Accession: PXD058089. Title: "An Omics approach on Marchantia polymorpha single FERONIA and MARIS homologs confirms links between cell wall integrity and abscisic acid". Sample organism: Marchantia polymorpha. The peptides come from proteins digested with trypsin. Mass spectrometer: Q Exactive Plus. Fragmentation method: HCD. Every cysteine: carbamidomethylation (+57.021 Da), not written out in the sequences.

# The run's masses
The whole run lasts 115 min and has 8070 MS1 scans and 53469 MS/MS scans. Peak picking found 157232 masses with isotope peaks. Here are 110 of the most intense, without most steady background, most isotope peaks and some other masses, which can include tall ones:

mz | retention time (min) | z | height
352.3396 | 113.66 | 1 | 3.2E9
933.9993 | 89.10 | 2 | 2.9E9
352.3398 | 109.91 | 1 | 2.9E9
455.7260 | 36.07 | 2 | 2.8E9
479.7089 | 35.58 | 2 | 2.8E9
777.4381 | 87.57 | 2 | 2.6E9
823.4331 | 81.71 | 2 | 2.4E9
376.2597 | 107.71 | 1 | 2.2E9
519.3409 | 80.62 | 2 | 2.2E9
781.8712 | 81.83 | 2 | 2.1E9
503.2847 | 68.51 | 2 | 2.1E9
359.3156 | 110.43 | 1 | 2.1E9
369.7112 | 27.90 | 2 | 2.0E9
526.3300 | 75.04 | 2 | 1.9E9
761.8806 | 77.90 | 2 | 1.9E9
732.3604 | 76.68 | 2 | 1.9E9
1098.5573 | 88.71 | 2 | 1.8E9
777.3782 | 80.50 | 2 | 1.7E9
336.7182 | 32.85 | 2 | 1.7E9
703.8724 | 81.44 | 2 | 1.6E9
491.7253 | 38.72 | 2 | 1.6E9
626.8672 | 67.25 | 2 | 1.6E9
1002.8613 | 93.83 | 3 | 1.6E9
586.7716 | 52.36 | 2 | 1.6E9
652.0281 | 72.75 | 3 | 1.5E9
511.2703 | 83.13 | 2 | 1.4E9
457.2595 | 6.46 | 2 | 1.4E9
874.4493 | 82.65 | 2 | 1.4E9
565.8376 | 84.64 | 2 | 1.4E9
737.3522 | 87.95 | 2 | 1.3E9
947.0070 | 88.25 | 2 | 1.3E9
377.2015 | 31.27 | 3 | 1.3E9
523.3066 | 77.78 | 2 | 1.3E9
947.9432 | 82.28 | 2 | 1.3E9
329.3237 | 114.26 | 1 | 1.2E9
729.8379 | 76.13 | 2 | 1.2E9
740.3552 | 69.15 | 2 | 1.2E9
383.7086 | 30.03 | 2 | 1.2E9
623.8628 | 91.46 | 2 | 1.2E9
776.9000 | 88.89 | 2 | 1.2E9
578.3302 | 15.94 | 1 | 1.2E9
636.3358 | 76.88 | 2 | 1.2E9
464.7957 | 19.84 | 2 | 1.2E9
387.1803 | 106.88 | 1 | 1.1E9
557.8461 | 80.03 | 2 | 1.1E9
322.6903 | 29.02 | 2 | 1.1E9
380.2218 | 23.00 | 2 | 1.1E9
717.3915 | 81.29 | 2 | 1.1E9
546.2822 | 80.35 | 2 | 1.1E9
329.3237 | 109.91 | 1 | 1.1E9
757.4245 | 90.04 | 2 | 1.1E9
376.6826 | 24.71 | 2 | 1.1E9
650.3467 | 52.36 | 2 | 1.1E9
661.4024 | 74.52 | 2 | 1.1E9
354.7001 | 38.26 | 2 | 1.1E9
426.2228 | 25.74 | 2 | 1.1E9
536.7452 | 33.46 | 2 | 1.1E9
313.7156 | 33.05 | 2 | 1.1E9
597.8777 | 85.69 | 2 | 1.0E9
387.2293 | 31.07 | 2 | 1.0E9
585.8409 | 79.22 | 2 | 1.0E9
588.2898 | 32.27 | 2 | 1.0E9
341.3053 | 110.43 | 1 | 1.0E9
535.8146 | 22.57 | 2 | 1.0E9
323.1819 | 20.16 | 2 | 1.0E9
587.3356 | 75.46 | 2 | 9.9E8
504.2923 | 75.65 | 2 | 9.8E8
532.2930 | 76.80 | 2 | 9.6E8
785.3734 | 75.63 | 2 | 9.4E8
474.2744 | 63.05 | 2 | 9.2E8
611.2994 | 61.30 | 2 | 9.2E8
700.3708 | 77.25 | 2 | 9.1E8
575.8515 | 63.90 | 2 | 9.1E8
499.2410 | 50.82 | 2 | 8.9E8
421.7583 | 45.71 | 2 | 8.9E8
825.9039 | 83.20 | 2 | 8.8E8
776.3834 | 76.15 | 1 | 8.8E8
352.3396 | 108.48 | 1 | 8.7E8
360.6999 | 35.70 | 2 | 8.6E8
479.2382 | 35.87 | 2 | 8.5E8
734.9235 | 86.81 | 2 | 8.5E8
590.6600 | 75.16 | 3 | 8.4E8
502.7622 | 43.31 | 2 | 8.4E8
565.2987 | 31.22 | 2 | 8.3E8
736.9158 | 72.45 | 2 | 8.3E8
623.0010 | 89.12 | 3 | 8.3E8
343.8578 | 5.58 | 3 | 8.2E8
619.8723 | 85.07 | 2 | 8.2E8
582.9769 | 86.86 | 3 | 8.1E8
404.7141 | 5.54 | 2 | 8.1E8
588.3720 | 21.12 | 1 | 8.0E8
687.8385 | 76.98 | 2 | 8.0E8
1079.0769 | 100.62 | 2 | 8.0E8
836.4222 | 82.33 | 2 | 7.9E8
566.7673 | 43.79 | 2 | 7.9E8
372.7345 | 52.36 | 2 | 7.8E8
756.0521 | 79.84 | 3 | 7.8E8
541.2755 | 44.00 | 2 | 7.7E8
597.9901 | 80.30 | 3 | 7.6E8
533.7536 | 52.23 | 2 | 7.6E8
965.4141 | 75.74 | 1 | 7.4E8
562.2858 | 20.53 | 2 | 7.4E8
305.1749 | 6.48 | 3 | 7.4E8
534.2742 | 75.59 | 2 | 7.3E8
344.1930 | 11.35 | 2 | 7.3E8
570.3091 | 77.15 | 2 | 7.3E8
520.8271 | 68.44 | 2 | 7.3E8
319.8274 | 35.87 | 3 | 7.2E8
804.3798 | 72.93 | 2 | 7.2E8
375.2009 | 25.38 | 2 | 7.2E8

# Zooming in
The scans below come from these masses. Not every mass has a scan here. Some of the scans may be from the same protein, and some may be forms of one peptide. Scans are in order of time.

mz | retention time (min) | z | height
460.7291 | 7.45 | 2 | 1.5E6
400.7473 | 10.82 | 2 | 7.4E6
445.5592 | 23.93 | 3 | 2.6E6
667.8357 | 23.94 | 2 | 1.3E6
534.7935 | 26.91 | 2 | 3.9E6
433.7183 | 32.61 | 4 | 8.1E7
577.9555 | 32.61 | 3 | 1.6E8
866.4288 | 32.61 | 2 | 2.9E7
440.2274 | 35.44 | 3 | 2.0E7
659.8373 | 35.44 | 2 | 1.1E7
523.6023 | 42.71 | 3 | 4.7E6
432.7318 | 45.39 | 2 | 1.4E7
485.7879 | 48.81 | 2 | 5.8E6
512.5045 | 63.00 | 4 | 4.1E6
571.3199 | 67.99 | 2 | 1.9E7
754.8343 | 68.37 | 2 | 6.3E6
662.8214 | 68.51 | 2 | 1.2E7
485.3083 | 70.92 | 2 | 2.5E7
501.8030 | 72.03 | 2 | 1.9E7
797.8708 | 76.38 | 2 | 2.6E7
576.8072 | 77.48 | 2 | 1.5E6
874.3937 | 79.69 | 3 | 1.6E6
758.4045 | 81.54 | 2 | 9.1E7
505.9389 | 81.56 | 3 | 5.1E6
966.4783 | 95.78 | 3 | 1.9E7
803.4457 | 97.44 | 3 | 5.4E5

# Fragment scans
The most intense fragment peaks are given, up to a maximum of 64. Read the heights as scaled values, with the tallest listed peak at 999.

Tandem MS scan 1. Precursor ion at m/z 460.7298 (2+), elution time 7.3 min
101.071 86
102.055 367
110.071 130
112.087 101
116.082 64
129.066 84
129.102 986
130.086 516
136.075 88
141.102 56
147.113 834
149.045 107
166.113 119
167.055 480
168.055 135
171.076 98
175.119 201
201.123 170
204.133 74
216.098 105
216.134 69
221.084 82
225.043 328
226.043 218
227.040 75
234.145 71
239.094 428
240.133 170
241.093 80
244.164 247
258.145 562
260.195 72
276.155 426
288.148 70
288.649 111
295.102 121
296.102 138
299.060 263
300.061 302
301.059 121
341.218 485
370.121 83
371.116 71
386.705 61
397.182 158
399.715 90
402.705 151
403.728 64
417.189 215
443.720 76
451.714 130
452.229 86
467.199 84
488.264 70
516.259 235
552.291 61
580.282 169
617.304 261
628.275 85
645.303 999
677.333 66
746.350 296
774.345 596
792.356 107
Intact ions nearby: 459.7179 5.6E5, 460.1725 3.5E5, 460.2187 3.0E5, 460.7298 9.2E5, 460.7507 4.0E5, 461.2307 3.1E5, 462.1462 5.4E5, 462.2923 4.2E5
Peptide: RMEVEEK
Confidence in the match: more likely than not, 80%
Alternatives: none
From: ABC transporter domain-containing protein (AXG93_531s1170, A0A176VP08), if the peptide is right
Interpreted peaks: 102.055 imm(E) | 112.087 imm(R-NH3) | 129.102 y1-H2O | 130.086 y1-NH3 | 147.113 y1 | 258.145 y2-H2O | 276.155 y2 | 288.148 b2 | 417.189 b3 | 488.264 a4 | 516.259 b4 | 617.304 a5 | 628.275 b5-NH3 | 645.303 b5 | 746.350 a6 | 774.345 b6

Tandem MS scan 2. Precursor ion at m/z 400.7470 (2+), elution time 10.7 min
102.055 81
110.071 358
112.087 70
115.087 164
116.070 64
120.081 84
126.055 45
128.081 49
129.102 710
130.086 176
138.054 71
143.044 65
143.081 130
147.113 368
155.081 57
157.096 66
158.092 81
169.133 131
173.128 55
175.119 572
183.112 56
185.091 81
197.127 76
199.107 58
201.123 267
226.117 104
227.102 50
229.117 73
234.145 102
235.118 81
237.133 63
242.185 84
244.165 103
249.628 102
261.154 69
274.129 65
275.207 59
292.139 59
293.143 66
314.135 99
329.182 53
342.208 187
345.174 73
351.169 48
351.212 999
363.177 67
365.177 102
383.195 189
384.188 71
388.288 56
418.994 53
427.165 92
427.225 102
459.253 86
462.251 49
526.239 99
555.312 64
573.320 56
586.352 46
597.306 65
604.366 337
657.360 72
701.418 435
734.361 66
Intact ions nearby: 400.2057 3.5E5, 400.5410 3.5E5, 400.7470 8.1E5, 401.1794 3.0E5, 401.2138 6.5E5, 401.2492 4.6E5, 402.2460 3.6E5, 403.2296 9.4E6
Peptide: VPSELKK
Confidence in the match: highly likely, 95%
Alternatives: none
From: HTH cro/C1-type domain-containing protein (AXG93_2423s1320, A0A176VQ67)
Interpreted peaks: 102.055 imm(E) | 129.102 y1-H2O | 130.086 y1-NH3 | 147.113 y1 | 169.133 a2 | 197.127 b2 | 275.207 y2 | 314.135 internal-PSE | 342.208 y6-H2O++ | 351.212 y6++ | 388.288 y3 | 555.312 internal-PSELK | 586.352 y5-H2O | 604.366 y5 | 701.418 y6

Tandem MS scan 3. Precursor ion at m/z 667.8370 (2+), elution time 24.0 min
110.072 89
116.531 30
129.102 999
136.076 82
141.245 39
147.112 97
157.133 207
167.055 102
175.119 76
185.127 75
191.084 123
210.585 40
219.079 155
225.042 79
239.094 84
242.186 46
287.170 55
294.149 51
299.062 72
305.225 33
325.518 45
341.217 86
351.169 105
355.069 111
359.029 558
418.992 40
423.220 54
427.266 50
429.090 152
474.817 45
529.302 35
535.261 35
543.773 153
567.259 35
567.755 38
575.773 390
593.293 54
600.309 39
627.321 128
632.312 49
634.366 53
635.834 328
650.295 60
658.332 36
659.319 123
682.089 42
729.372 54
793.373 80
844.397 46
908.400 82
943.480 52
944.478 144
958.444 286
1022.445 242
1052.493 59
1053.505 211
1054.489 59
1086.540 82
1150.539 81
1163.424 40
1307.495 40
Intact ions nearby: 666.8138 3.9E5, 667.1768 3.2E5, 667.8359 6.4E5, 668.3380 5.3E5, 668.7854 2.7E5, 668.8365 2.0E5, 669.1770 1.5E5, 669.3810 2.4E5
Peptide: ALKNDAELEGM(ox)K
Confidence in the match: almost certain, 99%
Alternatives: none
From: Xaa-Pro aminopeptidase P (AXG93_2062s1410, A0A176VE79)
Interpreted peaks: 129.102 y1-H2O | 147.112 y1 | 157.133 a2 | 185.127 b2 | 287.170 y3-CH4SO | 294.149 y2 | 351.169 y3 | 427.266 b4 | 543.773 y10-CH4SO++ | 567.259 y10-NH3++ | 567.755 y10-NH3++ isotope | 575.773 y10++ | 593.293 y5 | 632.312 y11++ | 635.834 p-CH4SO++ | 659.319 p-NH3++ | 729.372 y7-CH4SO | 793.373 y7 | 844.397 y8-CH4SO | 908.400 y8 | 958.444 y9-CH4SO | 1022.445 y9 | 1086.540 y10-CH4SO | 1150.539 y10

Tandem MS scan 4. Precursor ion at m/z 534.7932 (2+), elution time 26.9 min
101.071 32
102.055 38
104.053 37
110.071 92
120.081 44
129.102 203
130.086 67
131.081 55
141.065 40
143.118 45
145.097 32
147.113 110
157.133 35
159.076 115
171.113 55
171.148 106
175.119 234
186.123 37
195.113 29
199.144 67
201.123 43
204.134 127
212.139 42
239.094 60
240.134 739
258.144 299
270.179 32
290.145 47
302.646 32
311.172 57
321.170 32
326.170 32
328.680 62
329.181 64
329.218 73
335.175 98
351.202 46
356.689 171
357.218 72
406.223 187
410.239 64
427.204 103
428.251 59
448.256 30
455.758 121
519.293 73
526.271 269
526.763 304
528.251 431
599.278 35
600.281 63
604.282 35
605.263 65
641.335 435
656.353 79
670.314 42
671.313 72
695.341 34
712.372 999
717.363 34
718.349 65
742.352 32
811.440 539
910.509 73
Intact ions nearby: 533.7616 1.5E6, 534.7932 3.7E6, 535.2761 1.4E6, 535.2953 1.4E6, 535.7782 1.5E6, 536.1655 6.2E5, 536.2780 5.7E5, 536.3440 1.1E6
Peptide: GTVVAITHDR
Confidence in the match: almost certain, 99%
Alternatives: none
From: ABC transporter domain-containing protein (AXG93_531s1170, A0A176VP08)
Interpreted peaks: 110.071 imm(H) | 131.081 a2 | 141.065 b2-H2O | 143.118 internal-VA-CO | 159.076 b2 | 171.113 internal-VA | 171.148 internal-VV-CO | 175.119 y1 | 199.144 internal-VV | 201.123 internal-TV | 240.134 b3-H2O | 258.144 b3 | 270.179 internal-VVA | 290.145 y2 | 321.170 y5++ | 356.689 y6++ | 406.223 y7++ | 410.239 b5-H2O | 427.204 y3 | 428.251 b5 | 455.758 y8++ | 528.251 y4 | 641.335 y5 | 695.341 y6-NH3 | 712.372 y6 | 811.440 y7 | 910.509 y8

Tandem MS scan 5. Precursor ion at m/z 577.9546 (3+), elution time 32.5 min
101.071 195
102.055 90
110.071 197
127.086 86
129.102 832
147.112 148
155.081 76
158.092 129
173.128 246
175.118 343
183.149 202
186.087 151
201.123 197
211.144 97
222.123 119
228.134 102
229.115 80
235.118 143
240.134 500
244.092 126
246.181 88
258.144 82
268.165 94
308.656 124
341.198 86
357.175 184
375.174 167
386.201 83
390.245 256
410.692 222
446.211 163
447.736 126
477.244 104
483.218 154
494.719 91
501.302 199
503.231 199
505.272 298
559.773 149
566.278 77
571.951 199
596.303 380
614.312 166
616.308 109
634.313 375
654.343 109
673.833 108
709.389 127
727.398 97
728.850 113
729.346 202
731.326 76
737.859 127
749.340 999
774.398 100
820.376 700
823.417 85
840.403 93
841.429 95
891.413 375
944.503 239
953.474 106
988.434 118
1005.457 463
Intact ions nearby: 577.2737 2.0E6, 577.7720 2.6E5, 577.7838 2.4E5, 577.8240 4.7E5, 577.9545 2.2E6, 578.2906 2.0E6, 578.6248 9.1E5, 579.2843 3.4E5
Peptide: EKQDLINAADEDSKR
Confidence in the match: almost certain, 99%
Alternatives: none
From: ATP synthase subunit b, chloroplastic (atpF, P06291)
Interpreted peaks: 101.071 imm(Q) | 102.055 a1 | 158.092 y1-NH3 | 175.118 y1 | 186.087 internal-NA | 228.134 internal-IN | 240.134 b2-H2O | 244.092 internal-QD | 258.144 b2 | 308.656 y5-H2O++ | 357.175 internal-QDL | 375.174 y6++ | 386.201 b3 | 390.245 y3 | 410.692 y7++ | 446.211 y8++ | 447.736 b8-H2O++ | 483.218 b4-H2O | 494.719 y9-NH3++ | 503.231 y9++ | 505.272 y4 | 559.773 y10++ | 571.951 p-H2O+++ | 596.303 b5-H2O | 614.312 b5 | 634.313 y5 | 673.833 y12++ | 709.389 b6-H2O | 727.398 b6 | 728.850 y13-H2O++ | 729.346 y13-NH3++ | 731.326 y6-H2O | 737.859 y13++ | 749.340 y6 | 820.376 y7 | 891.413 y8 | 988.434 y9-NH3 | 1005.457 y9

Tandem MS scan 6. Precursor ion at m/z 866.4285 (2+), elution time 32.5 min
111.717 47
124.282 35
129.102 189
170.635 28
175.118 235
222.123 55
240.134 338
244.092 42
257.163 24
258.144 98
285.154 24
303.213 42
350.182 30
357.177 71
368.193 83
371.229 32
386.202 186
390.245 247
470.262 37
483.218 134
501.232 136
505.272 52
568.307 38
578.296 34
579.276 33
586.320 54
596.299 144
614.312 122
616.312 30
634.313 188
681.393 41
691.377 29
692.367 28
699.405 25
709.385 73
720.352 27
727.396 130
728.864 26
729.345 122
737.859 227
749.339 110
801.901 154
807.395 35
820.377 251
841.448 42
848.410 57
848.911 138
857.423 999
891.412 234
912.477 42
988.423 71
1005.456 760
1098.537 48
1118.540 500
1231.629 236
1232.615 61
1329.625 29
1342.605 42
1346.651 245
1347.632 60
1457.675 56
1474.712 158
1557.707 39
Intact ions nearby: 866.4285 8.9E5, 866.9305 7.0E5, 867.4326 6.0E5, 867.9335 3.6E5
The same neutral mass as scan 5, in a different charge state and at about the same time. Recurring here: that scan's y3, y4, y5, y6, y7, y8, y9 and y13++.
Peptide: EKQDLINAADEDSKR
Confidence in the match: almost certain, 99%
Alternatives: none
From: ATP synthase subunit b, chloroplastic (atpF, P06291)
Interpreted peaks: 175.118 y1 | 240.134 b2-H2O | 244.092 internal-QD | 258.144 b2 | 303.213 y2 | 357.177 internal-QDL | 368.193 b3-H2O | 386.202 b3 | 390.245 y3 | 470.262 internal-QDLI | 483.218 b4-H2O | 501.232 b4 | 505.272 y4 | 586.320 a5 | 596.299 b5-H2O | 614.312 b5 | 616.312 y11++ | 634.313 y5 | 699.405 a6 | 709.385 b6-H2O | 727.396 b6 | 729.345 y13-NH3++ | 737.859 y13++ | 749.339 y6 | 801.901 y14++ | 820.377 y7 | 857.423 p-H2O++ | 891.412 y8 | 912.477 b8 | 988.423 y9-NH3 | 1005.456 y9 | 1098.537 b10 | 1118.540 y10 | 1231.629 y11 | 1329.625 y12-NH3 | 1342.605 b12 | 1346.651 y12 | 1457.675 y13-NH3 | 1474.712 y13

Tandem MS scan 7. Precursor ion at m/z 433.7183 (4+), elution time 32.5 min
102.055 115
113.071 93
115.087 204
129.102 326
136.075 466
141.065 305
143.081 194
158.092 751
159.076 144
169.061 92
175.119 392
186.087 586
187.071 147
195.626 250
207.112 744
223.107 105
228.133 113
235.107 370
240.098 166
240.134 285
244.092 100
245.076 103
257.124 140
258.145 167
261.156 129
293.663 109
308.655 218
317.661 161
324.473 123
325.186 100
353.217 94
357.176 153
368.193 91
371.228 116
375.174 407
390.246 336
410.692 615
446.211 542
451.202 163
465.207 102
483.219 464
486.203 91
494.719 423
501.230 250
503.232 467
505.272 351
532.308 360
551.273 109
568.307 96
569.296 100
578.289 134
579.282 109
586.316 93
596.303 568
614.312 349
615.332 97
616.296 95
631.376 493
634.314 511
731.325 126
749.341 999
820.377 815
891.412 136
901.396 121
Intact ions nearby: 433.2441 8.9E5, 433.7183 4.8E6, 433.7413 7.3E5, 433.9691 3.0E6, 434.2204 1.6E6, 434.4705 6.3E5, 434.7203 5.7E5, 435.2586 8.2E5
Same neutral mass as scan 6, at another charge and at about the same time. Recurring here: that scan's b5, y1, y3, y4, y5, y6, y7 and y8.
Peptide: EKQDLINAADEDSKR
Confidence in the match: almost certain, 99%
Alternatives: none
From: ATP synthase subunit b, chloroplastic (atpF, P06291)
Interpreted peaks: 102.055 a1 | 115.087 internal-AA-CO | 143.081 internal-AA | 158.092 y1-NH3 | 159.076 internal-AD-CO | 175.119 y1 | 186.087 internal-NA | 187.071 internal-AD | 195.626 y3++ | 228.133 internal-IN | 240.134 b2-H2O | 244.092 internal-QD | 245.076 internal-DE | 257.124 internal-NAA | 258.145 b2 | 308.655 y5-H2O++ | 317.661 y5++ | 357.176 internal-QDL | 368.193 b3-H2O | 375.174 y6++ | 390.246 y3 | 410.692 y7++ | 446.211 y8++ | 483.219 b4-H2O | 494.719 y9-NH3++ | 501.230 b4 | 503.232 y9++ | 505.272 y4 | 586.316 a5 | 596.303 b5-H2O | 614.312 b5 | 634.314 y5 | 731.325 y6-H2O | 749.341 y6 | 820.377 y7 | 891.412 y8

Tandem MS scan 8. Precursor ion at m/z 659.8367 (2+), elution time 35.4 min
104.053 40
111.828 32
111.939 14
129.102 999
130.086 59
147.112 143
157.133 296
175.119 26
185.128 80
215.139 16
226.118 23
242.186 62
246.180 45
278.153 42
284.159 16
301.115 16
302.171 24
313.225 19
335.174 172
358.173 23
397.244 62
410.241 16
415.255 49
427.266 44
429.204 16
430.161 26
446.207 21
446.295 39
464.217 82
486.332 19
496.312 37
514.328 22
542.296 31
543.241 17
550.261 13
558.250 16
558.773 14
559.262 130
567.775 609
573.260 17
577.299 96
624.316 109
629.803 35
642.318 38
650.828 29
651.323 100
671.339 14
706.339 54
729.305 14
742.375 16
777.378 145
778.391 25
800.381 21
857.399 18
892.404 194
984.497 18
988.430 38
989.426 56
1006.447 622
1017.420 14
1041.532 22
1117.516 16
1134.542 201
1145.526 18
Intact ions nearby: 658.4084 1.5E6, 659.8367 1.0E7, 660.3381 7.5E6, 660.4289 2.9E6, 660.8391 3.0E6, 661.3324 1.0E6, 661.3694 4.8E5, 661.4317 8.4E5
Against scan 3, this peptide measures about 16.00 Da lighter. Shared peaks include scan 3's b2, b4 and y1. Moved by the same mass: that scan's y2 to 278.153, y3 to 335.174, y5 to 577.299, y7 to 777.378, y8 to 892.404.
Peptide: ALKNDAELEGMK
Confidence in the match: almost certain, 99%
Alternatives: none
From: Xaa-Pro aminopeptidase P (AXG93_2062s1410, A0A176VE79)
Interpreted peaks: 104.053 imm(M) | 129.102 y1-H2O | 130.086 y1-NH3 | 147.112 y1 | 157.133 a2 | 185.128 b2 | 242.186 internal-LK | 278.153 y2 | 301.115 internal-NDA | 313.225 b3 | 335.174 y3 | 358.173 internal-KND | 410.241 b4-NH3 | 427.266 b4 | 446.207 y4-H2O | 464.217 y4 | 542.296 b5 | 558.773 y10-H2O++ | 559.262 y10-NH3++ | 567.775 y10++ | 577.299 y5 | 624.316 y11++ | 650.828 p-H2O++ | 651.323 p-NH3++ | 706.339 y6 | 742.375 b7 | 777.378 y7 | 892.404 y8 | 984.497 b9 | 988.430 y9-H2O | 989.426 y9-NH3 | 1006.447 y9 | 1117.516 y10-NH3 | 1134.542 y10

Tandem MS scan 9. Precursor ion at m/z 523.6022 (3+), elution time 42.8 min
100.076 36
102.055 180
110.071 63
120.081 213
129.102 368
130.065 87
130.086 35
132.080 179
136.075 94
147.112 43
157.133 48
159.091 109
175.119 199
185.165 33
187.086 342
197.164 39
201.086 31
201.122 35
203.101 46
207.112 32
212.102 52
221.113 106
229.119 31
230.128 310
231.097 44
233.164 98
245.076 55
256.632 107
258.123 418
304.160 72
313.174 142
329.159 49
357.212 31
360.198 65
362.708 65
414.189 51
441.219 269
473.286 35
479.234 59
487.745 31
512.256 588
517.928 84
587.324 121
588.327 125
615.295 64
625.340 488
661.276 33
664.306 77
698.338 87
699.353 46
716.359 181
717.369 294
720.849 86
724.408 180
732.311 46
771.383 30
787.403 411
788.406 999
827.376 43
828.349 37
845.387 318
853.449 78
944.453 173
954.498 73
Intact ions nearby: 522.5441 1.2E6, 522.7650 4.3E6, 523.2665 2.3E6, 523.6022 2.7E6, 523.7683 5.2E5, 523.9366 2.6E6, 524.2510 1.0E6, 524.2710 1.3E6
Peptide: KLDEETEVLAHER
Confidence in the match: almost certain, 99%
Alternatives: none
From: HTH cro/C1-type domain-containing protein (AXG93_2423s1320, A0A176VQ67)
Interpreted peaks: 102.055 imm(E) | 110.071 imm(H) | 175.119 y1 | 201.122 internal-LD-CO | 203.101 internal-ET-CO | 221.113 y3++ | 229.119 internal-LD | 231.097 internal-ET | 245.076 internal-DE | 256.632 y4++ | 304.160 y2 | 313.174 y5++ | 357.212 b3 | 362.708 y6++ | 414.189 b7-H2O++ | 441.219 y3 | 512.256 y4 | 517.928 p-NH3+++ | 615.295 b5 | 625.340 y5 | 664.306 y11++ | 698.338 b6-H2O | 720.849 y12++ | 724.408 y6 | 827.376 b7-H2O | 845.387 b7 | 853.449 y7 | 944.453 b8 | 954.498 y8

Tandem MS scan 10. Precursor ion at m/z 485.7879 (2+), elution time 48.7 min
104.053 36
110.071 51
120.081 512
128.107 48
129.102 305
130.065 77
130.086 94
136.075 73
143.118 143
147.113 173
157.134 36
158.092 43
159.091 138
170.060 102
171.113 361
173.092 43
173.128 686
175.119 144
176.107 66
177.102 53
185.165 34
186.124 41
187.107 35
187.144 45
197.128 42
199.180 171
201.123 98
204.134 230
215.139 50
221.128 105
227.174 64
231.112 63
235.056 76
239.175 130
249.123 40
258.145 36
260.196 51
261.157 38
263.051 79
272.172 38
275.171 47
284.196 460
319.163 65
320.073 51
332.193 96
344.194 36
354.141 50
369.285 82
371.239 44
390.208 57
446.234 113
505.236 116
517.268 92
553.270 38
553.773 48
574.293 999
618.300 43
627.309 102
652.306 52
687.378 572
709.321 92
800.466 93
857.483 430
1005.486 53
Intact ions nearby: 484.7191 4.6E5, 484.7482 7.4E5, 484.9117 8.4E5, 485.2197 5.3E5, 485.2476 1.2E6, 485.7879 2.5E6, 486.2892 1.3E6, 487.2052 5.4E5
Peptide: IGLLGANGAGK
Confidence in the match: almost certain, 99%
Alternatives: none
From: ABC transporter domain-containing protein (AXG93_531s1170, A0A176VP08)
Interpreted peaks: 129.102 y1-H2O | 130.086 y1-NH3 | 143.118 a2 | 147.113 y1 | 171.113 b2 | 186.124 y2-H2O | 187.107 y2-NH3 | 199.180 internal-LL-CO | 204.134 y2 | 227.174 internal-LL | 258.145 y3-NH3 | 275.171 y3 | 284.196 b3 | 332.193 y4 | 344.194 y8++ | 446.234 y5 | 517.268 y6 | 574.293 y7 | 687.378 y8 | 800.466 y9 | 857.483 y10

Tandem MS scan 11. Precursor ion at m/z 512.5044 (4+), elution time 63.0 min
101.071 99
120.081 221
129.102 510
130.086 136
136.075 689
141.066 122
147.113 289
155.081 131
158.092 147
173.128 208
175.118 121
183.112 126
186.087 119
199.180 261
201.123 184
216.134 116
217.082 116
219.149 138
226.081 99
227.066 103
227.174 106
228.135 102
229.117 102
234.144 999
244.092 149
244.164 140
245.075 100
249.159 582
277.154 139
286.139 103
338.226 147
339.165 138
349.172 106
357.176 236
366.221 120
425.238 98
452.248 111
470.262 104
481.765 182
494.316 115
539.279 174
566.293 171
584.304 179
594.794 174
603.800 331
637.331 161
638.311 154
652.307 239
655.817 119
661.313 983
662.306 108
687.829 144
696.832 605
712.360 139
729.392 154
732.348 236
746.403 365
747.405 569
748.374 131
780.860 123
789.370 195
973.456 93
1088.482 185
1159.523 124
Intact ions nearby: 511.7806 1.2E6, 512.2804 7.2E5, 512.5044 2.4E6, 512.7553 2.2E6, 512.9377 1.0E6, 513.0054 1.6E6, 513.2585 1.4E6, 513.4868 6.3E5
Peptide: QDLINAADEDSKRLEDSK
Confidence in the match: almost certain, 99%
Alternatives: none
From: ATP synthase subunit b, chloroplastic (atpF, P06291)
Interpreted peaks: 101.071 a1 | 129.102 y1-H2O | 130.086 y1-NH3 | 147.113 y1 | 158.092 internal-NA-CO | 186.087 internal-NA | 199.180 internal-LI-CO | 201.123 internal-DL-CO | 216.134 y2-H2O | 217.082 internal-DE-CO | 226.081 b2-H2O | 227.066 b2-NH3 | 227.174 internal-LI | 228.135 internal-IN | 229.117 internal-DL | 234.144 y2 | 244.092 b2 | 245.075 internal-DE | 339.165 b3-H2O | 349.172 y3 | 357.176 b3 | 452.248 b4-H2O | 470.262 b4 | 481.765 y8++ | 539.279 y9++ | 566.293 b5-H2O | 584.304 b5 | 594.794 y10-H2O++ | 603.800 y10++ | 637.331 b6-H2O | 638.311 b6-NH3 | 652.307 y11-H2O++ | 661.313 y11++ | 687.829 y12-H2O++ | 696.832 y12++ | 729.392 y6-H2O | 732.348 y13++ | 747.405 y6 | 780.860 y14-NH3++ | 789.370 y14++

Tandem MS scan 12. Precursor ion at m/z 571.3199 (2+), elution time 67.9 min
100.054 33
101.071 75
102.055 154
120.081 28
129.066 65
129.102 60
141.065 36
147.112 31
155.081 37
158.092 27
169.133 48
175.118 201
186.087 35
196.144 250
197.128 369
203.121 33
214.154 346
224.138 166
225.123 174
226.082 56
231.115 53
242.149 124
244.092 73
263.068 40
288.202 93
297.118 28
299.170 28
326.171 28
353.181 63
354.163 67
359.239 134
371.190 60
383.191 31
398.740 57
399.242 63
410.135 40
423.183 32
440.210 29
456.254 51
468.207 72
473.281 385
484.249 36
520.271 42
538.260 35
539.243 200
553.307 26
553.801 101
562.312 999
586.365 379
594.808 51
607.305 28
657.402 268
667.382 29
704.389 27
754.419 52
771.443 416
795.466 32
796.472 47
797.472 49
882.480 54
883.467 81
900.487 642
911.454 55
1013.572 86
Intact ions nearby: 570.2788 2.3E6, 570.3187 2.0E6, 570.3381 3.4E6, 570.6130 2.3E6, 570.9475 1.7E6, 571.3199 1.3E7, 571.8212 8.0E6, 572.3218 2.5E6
Peptide: QLENALNALR
Confidence in the match: almost certain, 99%
Alternatives: none
From: ABC transporter domain-containing protein (AXG93_531s1170, A0A176VP08)
Interpreted peaks: 101.071 a1 | 102.055 imm(E) | 158.092 y1-NH3 | 175.118 y1 | 186.087 internal-NA | 214.154 a2 | 224.138 b2-H2O | 225.123 b2-NH3 | 226.082 internal-EN-H2O | 242.149 b2 | 244.092 internal-EN | 288.202 y2 | 299.170 internal-NAL | 353.181 b3-H2O | 354.163 b3-NH3 | 359.239 y3 | 371.190 b3 | 456.254 y4-NH3 | 468.207 b4-NH3 | 473.281 y4 | 538.260 b5-H2O | 539.243 b5-NH3 | 562.312 p-H2O++ | 586.365 y5 | 657.402 y6 | 754.419 y7-NH3 | 771.443 y7 | 882.480 y8-H2O | 883.467 y8-NH3 | 900.487 y8 | 1013.572 y9

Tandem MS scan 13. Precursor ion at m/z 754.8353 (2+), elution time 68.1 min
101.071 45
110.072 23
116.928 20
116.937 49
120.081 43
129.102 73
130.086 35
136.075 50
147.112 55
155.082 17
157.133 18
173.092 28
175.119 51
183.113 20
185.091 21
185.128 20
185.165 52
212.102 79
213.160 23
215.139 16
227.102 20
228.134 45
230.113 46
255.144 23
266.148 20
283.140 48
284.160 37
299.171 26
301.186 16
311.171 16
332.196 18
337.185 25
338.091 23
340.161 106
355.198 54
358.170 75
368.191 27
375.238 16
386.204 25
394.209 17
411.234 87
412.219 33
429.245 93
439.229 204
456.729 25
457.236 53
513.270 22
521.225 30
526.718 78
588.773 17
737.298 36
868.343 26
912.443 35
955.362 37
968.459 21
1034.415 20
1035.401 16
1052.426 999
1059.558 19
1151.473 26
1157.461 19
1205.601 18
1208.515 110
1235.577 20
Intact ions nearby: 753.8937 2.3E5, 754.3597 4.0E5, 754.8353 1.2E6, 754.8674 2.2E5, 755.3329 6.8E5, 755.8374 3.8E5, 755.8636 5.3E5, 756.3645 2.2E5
Peptide: AGTAGVPSMSEWCR
Confidence in the match: almost certain, 99%
Alternatives: none
From: Xaa-Pro aminopeptidase P (AXG93_2062s1410, A0A176VE79)
Interpreted peaks: 101.071 a2 | 155.082 internal-TA-H2O | 173.092 internal-TA | 175.119 y1 | 185.091 internal-PS | 212.102 b3-H2O | 228.134 internal-AGV | 230.113 b3 | 266.148 internal-VPS-H2O | 283.140 b4-H2O | 284.160 internal-VPS | 340.161 b5-H2O | 358.170 b5 | 429.245 a6 | 439.229 b6-H2O | 457.236 b6 | 521.225 y3 | 526.718 y8++ | 737.298 y5 | 868.343 y6 | 955.362 y7 | 1034.415 y8-H2O | 1035.401 y8-NH3 | 1052.426 y8 | 1208.515 y10

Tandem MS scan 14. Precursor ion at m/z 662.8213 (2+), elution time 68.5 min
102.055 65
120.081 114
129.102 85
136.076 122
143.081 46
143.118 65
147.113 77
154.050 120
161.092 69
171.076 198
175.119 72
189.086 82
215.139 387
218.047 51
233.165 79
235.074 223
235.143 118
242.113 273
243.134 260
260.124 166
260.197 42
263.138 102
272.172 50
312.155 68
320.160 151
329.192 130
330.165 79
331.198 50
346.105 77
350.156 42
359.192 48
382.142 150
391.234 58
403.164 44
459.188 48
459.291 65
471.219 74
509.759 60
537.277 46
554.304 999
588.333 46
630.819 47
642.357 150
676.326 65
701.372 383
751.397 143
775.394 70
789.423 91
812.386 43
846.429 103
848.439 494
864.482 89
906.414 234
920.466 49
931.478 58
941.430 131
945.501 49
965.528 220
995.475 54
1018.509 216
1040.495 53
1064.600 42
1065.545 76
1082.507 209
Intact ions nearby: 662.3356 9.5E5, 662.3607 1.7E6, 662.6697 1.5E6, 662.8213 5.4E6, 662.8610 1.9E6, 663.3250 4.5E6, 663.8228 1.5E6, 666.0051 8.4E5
Peptide: LESM(ox)FFPQGPR
Confidence in the match: almost certain, 99%
Alternatives: none
From: ABC transporter domain-containing protein (AXG93_531s1170, A0A176VP08)
Interpreted peaks: 102.055 imm(E) | 120.081 imm(F) | 175.119 y1 | 215.139 a2 | 235.074 internal-SM(ox) | 243.134 b2 | 272.172 y2 | 312.155 b3-H2O | 329.192 y3 | 330.165 b3 | 382.142 internal-SM(ox)F | 459.188 b4-H2O | 537.277 y5-NH3 | 554.304 y5 | 630.819 p-CH4SO++ | 701.372 y6 | 848.439 y7 | 931.478 y8-CH4SO | 995.475 y8 | 1018.509 y9-CH4SO | 1082.507 y9

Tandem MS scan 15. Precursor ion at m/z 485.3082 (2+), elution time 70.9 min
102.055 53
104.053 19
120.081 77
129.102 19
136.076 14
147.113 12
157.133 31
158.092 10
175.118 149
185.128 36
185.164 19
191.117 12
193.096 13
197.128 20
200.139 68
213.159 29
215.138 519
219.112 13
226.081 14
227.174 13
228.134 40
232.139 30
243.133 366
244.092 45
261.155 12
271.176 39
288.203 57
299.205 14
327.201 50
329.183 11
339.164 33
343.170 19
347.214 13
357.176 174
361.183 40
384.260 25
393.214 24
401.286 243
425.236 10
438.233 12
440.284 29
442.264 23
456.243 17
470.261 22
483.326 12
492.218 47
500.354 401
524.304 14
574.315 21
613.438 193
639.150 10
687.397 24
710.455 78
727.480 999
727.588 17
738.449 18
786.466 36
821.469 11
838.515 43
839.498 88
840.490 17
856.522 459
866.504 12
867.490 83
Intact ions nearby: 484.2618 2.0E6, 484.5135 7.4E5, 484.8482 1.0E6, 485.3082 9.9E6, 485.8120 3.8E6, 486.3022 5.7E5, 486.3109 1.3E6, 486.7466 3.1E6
Peptide: IENLVIIR
Confidence in the match: almost certain, 99%
Alternatives: none
From: Xaa-Pro aminopeptidase P (AXG93_2062s1410, A0A176VE79)
Interpreted peaks: 102.055 imm(E) | 158.092 y1-NH3 | 175.118 y1 | 185.164 internal-LV-CO | 200.139 internal-NL-CO | 213.159 internal-LV | 215.138 a2 | 226.081 internal-EN-H2O | 227.174 internal-II | 228.134 internal-NL | 243.133 b2 | 244.092 internal-EN | 271.176 y2-NH3 | 288.203 y2 | 327.201 internal-NLV | 329.183 a3 | 339.164 b3-H2O | 357.176 b3 | 384.260 y3-NH3 | 401.286 y3 | 440.284 internal-NLVI | 442.264 a4 | 456.243 internal-ENLV | 470.261 b4 | 483.326 y4-NH3 | 500.354 y4 | 613.438 y5 | 710.455 y6-NH3 | 727.480 y6 | 838.515 y7-H2O | 839.498 y7-NH3 | 856.522 y7

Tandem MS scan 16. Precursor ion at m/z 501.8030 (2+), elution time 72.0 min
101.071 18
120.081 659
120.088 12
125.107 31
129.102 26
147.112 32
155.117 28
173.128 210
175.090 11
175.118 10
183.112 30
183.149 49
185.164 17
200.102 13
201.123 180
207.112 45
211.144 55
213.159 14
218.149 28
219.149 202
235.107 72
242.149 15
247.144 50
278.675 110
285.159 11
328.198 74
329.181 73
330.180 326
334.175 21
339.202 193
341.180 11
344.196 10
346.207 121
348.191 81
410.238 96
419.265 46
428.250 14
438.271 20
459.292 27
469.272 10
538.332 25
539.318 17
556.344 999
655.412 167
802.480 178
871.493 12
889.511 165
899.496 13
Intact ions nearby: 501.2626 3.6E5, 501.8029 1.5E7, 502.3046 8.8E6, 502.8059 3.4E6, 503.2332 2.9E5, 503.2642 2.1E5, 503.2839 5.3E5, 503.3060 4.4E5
Peptide: LSFVPIQAK
Confidence in the match: almost certain, 99%
Alternatives: none
From: Xaa-Pro aminopeptidase P (AXG93_2062s1410, A0A176VE79)
Interpreted peaks: 101.071 imm(Q) | 120.081 imm(F) | 129.102 y1-H2O | 147.112 y1 | 173.128 a2 | 183.112 b2-H2O | 183.149 internal-PI-CO | 200.102 internal-QA | 201.123 b2 | 207.112 internal-SF-CO | 211.144 internal-PI | 218.149 y2 | 219.149 internal-FV-CO | 235.107 internal-SF | 242.149 internal-IQ | 247.144 internal-FV | 278.675 y5++ | 328.198 y3-H2O | 329.181 y3-NH3 | 330.180 b3-H2O | 334.175 internal-SFV | 339.202 internal-PIQ | 344.196 internal-FVP | 346.207 y3 | 348.191 b3 | 410.238 internal-PIQA | 438.271 internal-VPIQ | 459.292 y4 | 539.318 y5-NH3 | 556.344 y5 | 655.412 y6 | 802.480 y7 | 871.493 y8-H2O | 889.511 y8

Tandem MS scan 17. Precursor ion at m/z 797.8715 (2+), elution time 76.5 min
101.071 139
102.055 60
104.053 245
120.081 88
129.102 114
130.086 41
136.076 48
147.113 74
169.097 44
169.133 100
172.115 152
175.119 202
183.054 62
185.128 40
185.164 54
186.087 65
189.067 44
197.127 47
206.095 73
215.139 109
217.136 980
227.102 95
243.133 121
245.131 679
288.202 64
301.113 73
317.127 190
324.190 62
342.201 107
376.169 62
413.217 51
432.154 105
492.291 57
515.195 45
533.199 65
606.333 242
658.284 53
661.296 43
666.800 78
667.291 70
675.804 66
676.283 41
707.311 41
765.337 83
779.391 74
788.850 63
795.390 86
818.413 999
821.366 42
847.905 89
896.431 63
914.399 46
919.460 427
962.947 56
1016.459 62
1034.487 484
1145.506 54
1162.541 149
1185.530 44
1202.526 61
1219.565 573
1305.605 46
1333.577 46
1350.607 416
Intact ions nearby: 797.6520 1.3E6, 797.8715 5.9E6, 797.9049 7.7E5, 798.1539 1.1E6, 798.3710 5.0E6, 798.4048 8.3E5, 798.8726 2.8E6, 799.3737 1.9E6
Peptide: MIMGQDTPDNGFLR
Confidence in the match: almost certain, 99%
Alternatives: none
From: ABC transporter domain-containing protein (AXG93_531s1170, A0A176VP08)
Interpreted peaks: 101.071 imm(Q) | 104.053 imm(M) | 120.081 imm(F) | 175.119 y1 | 186.087 internal-GQ | 189.067 internal-MG | 217.136 a2 | 245.131 b2 | 288.202 y2 | 301.113 internal-GQD | 317.127 internal-MGQ | 376.169 b3 | 432.154 internal-MGQD | 492.291 y4 | 606.333 y5 | 666.800 y12-H2O++ | 667.291 y12-NH3++ | 675.804 y12++ | 676.283 b6 | 818.413 y7 | 919.460 y8 | 1034.487 y9 | 1162.541 y10 | 1219.565 y11 | 1333.577 y12-NH3 | 1350.607 y12

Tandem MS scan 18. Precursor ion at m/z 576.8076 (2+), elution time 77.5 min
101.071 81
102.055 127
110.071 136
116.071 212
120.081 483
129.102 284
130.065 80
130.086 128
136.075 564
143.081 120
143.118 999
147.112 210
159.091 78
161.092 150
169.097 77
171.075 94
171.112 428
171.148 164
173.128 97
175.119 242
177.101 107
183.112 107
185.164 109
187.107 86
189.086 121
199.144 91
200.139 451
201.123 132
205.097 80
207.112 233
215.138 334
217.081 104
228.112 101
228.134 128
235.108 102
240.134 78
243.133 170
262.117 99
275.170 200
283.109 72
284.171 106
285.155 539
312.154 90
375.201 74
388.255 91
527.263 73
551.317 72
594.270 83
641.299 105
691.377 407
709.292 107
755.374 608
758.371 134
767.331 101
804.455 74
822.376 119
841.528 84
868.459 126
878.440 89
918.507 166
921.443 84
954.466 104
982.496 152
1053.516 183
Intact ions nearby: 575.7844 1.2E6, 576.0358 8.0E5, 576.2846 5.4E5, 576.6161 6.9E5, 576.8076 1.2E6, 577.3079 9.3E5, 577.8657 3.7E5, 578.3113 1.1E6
Peptide: GINIGM(ox)YLGAK
Confidence in the match: almost certain, 99%
Alternatives: none
From: ABC transporter domain-containing protein (AXG93_531s1170, A0A176VP08)
Interpreted peaks: 129.102 y1-H2O | 130.086 y1-NH3 | 136.075 imm(Y) | 143.118 a2 | 147.112 y1 | 171.112 b2 | 200.139 y2-H2O | 201.123 y2-NH3 | 275.170 y3 | 285.155 b3 | 388.255 y4 | 551.317 y5 | 691.377 y7-CH4SO | 755.374 y7 | 804.455 y8-CH4SO | 868.459 y8 | 878.440 b8 | 918.507 y9-CH4SO | 982.496 y9

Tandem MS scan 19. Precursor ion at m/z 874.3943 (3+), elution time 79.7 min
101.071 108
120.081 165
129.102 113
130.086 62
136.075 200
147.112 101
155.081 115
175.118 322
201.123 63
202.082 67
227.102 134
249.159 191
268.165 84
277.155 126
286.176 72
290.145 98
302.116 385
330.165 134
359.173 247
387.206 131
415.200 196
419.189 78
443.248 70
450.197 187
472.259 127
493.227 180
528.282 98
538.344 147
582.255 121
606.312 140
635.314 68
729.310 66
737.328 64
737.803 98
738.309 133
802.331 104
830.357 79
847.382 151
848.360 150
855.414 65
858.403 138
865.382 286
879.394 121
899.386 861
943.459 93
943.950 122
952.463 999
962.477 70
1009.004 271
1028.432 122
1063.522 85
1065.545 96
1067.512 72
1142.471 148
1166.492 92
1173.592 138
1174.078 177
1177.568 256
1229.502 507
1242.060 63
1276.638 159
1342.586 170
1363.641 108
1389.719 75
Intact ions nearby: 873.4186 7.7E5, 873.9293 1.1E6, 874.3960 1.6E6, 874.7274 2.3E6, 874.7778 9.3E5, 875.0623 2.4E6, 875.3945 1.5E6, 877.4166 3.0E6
Peptide: FGNM(ox)TGLQPGM(ox)IISNEPGYYEDR
Confidence in the match: almost certain, 99%
Alternatives: none
From: Xaa-Pro aminopeptidase P (AXG93_2062s1410, A0A176VE79)
Interpreted peaks: 101.071 imm(Q) | 120.081 imm(F) | 136.075 imm(Y) | 155.081 internal-PG | 175.118 y1 | 201.123 internal-IS | 202.082 internal-SN | 227.102 internal-EP | 290.145 y2 | 302.116 b3-NH3 | 415.200 internal-PGM(ox)I | 419.189 y3 | 450.197 y7++ | 528.282 internal-PGM(ox)II | 582.255 y4 | 737.328 b7 | 802.331 y6 | 847.382 b8-H2O | 848.360 b8-NH3 | 865.382 b8 | 899.386 y7 | 1028.432 y8 | 1142.471 y9 | 1166.492 b11 | 1229.502 y10 | 1342.586 y11

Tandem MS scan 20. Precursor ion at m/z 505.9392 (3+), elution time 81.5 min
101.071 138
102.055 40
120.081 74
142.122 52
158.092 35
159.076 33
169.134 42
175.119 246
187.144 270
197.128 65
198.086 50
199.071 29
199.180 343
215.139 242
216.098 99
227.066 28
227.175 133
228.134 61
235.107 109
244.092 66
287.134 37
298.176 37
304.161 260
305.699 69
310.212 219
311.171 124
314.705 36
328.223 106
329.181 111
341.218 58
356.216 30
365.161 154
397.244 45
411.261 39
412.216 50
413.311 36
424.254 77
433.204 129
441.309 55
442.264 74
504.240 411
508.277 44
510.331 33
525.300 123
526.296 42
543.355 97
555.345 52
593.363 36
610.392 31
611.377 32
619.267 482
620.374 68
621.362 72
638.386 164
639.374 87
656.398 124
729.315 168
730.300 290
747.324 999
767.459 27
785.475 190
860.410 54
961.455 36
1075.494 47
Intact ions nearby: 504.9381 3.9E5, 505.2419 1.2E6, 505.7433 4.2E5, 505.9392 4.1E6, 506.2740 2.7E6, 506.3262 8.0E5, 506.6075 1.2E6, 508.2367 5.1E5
Peptide: LTILNTIQDAEER
Confidence in the match: almost certain, 99%
Alternatives: none
From: ATP synthase subunit b, chloroplastic (atpF, P06291)
Interpreted peaks: 101.071 imm(Q) | 102.055 imm(E) | 158.092 y1-NH3 | 175.119 y1 | 187.144 a2 | 197.128 b2-H2O | 198.086 internal-NT-H2O | 199.180 internal-IL-CO | 215.139 b2 | 216.098 internal-NT | 227.175 internal-IL | 228.134 internal-LN | 244.092 internal-QD | 287.134 y2-NH3 | 304.161 y2 | 310.212 b3-H2O | 311.171 internal-LNT-H2O | 328.223 b3 | 329.181 internal-LNT | 341.218 internal-ILN | 365.161 y6-H2O++ | 413.311 a4 | 433.204 y3 | 441.309 b4 | 442.264 internal-TILN | 504.240 y4 | 555.345 b5 | 619.267 y5 | 638.386 b6-H2O | 639.374 b6-NH3 | 656.398 b6 | 729.315 y6-H2O | 730.300 y6-NH3 | 747.324 y6 | 860.410 y7 | 961.455 y8 | 1075.494 y9

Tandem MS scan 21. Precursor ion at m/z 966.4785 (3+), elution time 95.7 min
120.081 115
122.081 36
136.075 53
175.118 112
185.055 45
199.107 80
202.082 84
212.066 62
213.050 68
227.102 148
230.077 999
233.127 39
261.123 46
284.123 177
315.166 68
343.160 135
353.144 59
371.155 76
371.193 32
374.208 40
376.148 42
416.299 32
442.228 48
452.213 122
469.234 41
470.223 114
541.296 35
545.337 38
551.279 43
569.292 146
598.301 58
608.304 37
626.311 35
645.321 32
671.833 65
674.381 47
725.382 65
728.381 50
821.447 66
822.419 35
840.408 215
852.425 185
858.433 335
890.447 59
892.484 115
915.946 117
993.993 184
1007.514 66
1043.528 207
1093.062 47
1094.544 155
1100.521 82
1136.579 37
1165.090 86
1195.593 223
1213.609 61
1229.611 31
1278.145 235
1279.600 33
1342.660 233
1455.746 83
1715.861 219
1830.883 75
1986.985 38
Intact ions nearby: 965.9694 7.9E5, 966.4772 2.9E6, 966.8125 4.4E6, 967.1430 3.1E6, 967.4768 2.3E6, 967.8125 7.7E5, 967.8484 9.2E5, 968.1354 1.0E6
Peptide: DNLPEGSVVGVDPYLFTSDAFEELKR
Confidence in the match: almost certain, 99%
Alternatives: none
From: Xaa-Pro aminopeptidase P (AXG93_2062s1410, A0A176VE79)
Interpreted peaks: 120.081 imm(F) | 136.075 imm(Y) | 175.118 y1 | 199.107 internal-PE-CO | 202.082 a2 | 212.066 b2-H2O | 213.050 b2-NH3 | 227.102 internal-PE | 230.077 b2 | 233.127 internal-PY-CO | 261.123 internal-PY | 284.123 internal-PEG | 315.166 a3 | 343.160 b3 | 371.155 internal-PEGS | 371.193 internal-VGVD | 374.208 internal-PYL | 376.148 internal-DPY | 416.299 y3 | 470.223 internal-PEGSV | 545.337 y4 | 569.292 internal-PEGSVV | 598.301 y10++ | 671.833 y11++ | 674.381 y5 | 728.381 y12++ | 821.447 y6 | 852.425 y23+++ | 858.433 y14++ | 892.484 y7 | 915.946 y15++ | 993.993 y17++ | 1007.514 y8 | 1043.528 y18++ | 1093.062 y19++ | 1094.544 y9 | 1136.579 y20++ | 1165.090 y21++ | 1195.593 y10 | 1229.611 y22++ | 1278.145 y23++ | 1342.660 y11 | 1455.746 y12 | 1715.861 y14 | 1830.883 y15 | 1986.985 y17

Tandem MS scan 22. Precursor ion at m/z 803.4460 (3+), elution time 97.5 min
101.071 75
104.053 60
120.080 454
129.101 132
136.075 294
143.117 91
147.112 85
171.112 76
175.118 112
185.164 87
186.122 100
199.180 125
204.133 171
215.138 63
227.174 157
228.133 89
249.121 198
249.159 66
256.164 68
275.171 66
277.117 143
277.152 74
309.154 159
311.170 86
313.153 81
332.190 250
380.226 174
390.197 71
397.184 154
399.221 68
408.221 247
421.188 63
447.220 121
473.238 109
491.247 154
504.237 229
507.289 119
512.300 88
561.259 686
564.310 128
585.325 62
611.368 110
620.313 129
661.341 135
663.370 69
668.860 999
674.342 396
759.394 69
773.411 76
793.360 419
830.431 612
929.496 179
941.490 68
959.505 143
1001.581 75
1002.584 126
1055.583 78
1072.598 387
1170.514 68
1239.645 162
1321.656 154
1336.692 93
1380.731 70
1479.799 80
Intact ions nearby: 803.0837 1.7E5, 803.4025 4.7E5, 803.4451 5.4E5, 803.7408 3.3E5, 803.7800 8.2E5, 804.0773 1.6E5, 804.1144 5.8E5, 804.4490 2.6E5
Peptide: LLVDGLSFNLPPGGVVGVIGGN(deam)GAGK
Confidence in the match: almost certain, 99%
Alternatives: none
From: ABC transporter domain-containing protein (AXG93_531s1170, A0A176VP08)
Interpreted peaks: 120.080 imm(F) | 129.101 y1-H2O | 143.117 internal-GL-CO | 147.112 y1 | 171.112 internal-GL | 186.122 y2-H2O | 199.180 a2 | 204.133 y2 | 227.174 b2 | 228.133 internal-NL | 256.164 internal-GVV | 275.171 y3 | 309.154 internal-PPGG | 311.170 internal-PGGV | 332.190 y4 | 408.221 internal-PPGGV | 447.220 y5 | 504.237 y6 | 507.289 internal-PPGGVV | 561.259 y7 | 611.368 b6 | 668.860 y16++ | 674.342 y8 | 773.411 y9 | 830.431 y10 | 929.496 y11 | 941.490 b9-H2O | 959.505 b9 | 1055.583 b10-NH3 | 1072.598 b10 | 1239.645 y15 | 1336.692 y16 | 1380.731 b14 | 1479.799 b15

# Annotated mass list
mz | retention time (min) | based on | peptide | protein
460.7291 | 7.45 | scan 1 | RMEVEEK (uncertain) | ABC transporter domain-containing protein (A0A176VP08), if the peptide is right
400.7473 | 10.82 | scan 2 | VPSELKK | HTH cro/C1-type domain-containing protein (A0A176VQ67)
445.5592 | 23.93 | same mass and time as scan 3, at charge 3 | ALKNDAELEGM(ox)K | Xaa-Pro aminopeptidase P (A0A176VE79)
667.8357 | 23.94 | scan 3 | ALKNDAELEGM(ox)K | Xaa-Pro aminopeptidase P (A0A176VE79)
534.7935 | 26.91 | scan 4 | GTVVAITHDR | ABC transporter domain-containing protein (A0A176VP08)
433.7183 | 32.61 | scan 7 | EKQDLINAADEDSKR | atpF
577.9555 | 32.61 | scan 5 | EKQDLINAADEDSKR | atpF
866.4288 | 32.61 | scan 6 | EKQDLINAADEDSKR | atpF
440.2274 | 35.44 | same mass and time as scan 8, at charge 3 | ALKNDAELEGMK | Xaa-Pro aminopeptidase P (A0A176VE79)
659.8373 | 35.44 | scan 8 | ALKNDAELEGMK | Xaa-Pro aminopeptidase P (A0A176VE79)
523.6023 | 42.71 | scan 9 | KLDEETEVLAHER | HTH cro/C1-type domain-containing protein (A0A176VQ67)
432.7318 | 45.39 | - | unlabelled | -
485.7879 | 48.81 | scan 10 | IGLLGANGAGK | ABC transporter domain-containing protein (A0A176VP08)
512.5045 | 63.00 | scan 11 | QDLINAADEDSKRLEDSK | atpF
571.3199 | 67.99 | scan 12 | QLENALNALR | ABC transporter domain-containing protein (A0A176VP08)
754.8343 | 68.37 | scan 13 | AGTAGVPSMSEWCR | Xaa-Pro aminopeptidase P (A0A176VE79)
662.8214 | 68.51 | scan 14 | LESM(ox)FFPQGPR | ABC transporter domain-containing protein (A0A176VP08)
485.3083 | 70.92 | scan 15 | IENLVIIR | Xaa-Pro aminopeptidase P (A0A176VE79)
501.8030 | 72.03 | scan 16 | LSFVPIQAK | Xaa-Pro aminopeptidase P (A0A176VE79)
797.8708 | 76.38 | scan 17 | MIMGQDTPDNGFLR | ABC transporter domain-containing protein (A0A176VP08)
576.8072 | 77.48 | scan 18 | GINIGM(ox)YLGAK | ABC transporter domain-containing protein (A0A176VP08)
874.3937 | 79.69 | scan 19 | FGNM(ox)TGLQPGM(ox)IISNEPGYYEDR | Xaa-Pro aminopeptidase P (A0A176VE79)
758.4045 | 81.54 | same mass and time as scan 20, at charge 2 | LTILNTIQDAEER | atpF
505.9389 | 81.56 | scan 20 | LTILNTIQDAEER | atpF
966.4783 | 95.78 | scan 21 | DNLPEGSVVGVDPYLFTSDAFEELKR | Xaa-Pro aminopeptidase P (A0A176VE79)
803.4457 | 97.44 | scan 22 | LLVDGLSFNLPPGGVVGVIGGN(deam)GAGK | ABC transporter domain-containing protein (A0A176VP08)

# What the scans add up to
- Scans 2 and 9: 2 peptides of HTH cro/C1-type domain-containing protein (AXG93_2423s1320, A0A176VQ67). These scans cover residues 66-85 of its 147 residues.
- Scans 3, 8, 13, 15, 16, 19 and 21: 6 peptides of Xaa-Pro aminopeptidase P (AXG93_2062s1410, A0A176VE79). These scans cover residues 265-304, 505-516, 695-717, 723-730 and 749-757 of its 820 residues.
- Scans 4, 10, 12, 14, 17, 18 and 22: 7 peptides of ABC transporter domain-containing protein (AXG93_531s1170, A0A176VP08). These scans cover residues 124-145, 243-252, 310-319, 410-420, 439-464 and 470-483 of its 654 residues. Scan 1 may belong here too.
- Scans 5, 6, 7, 11 and 20: 3 peptides of ATP synthase subunit b, chloroplastic (atpF, P06291). These scans cover residues 58-70 and 106-125 of its 184 residues.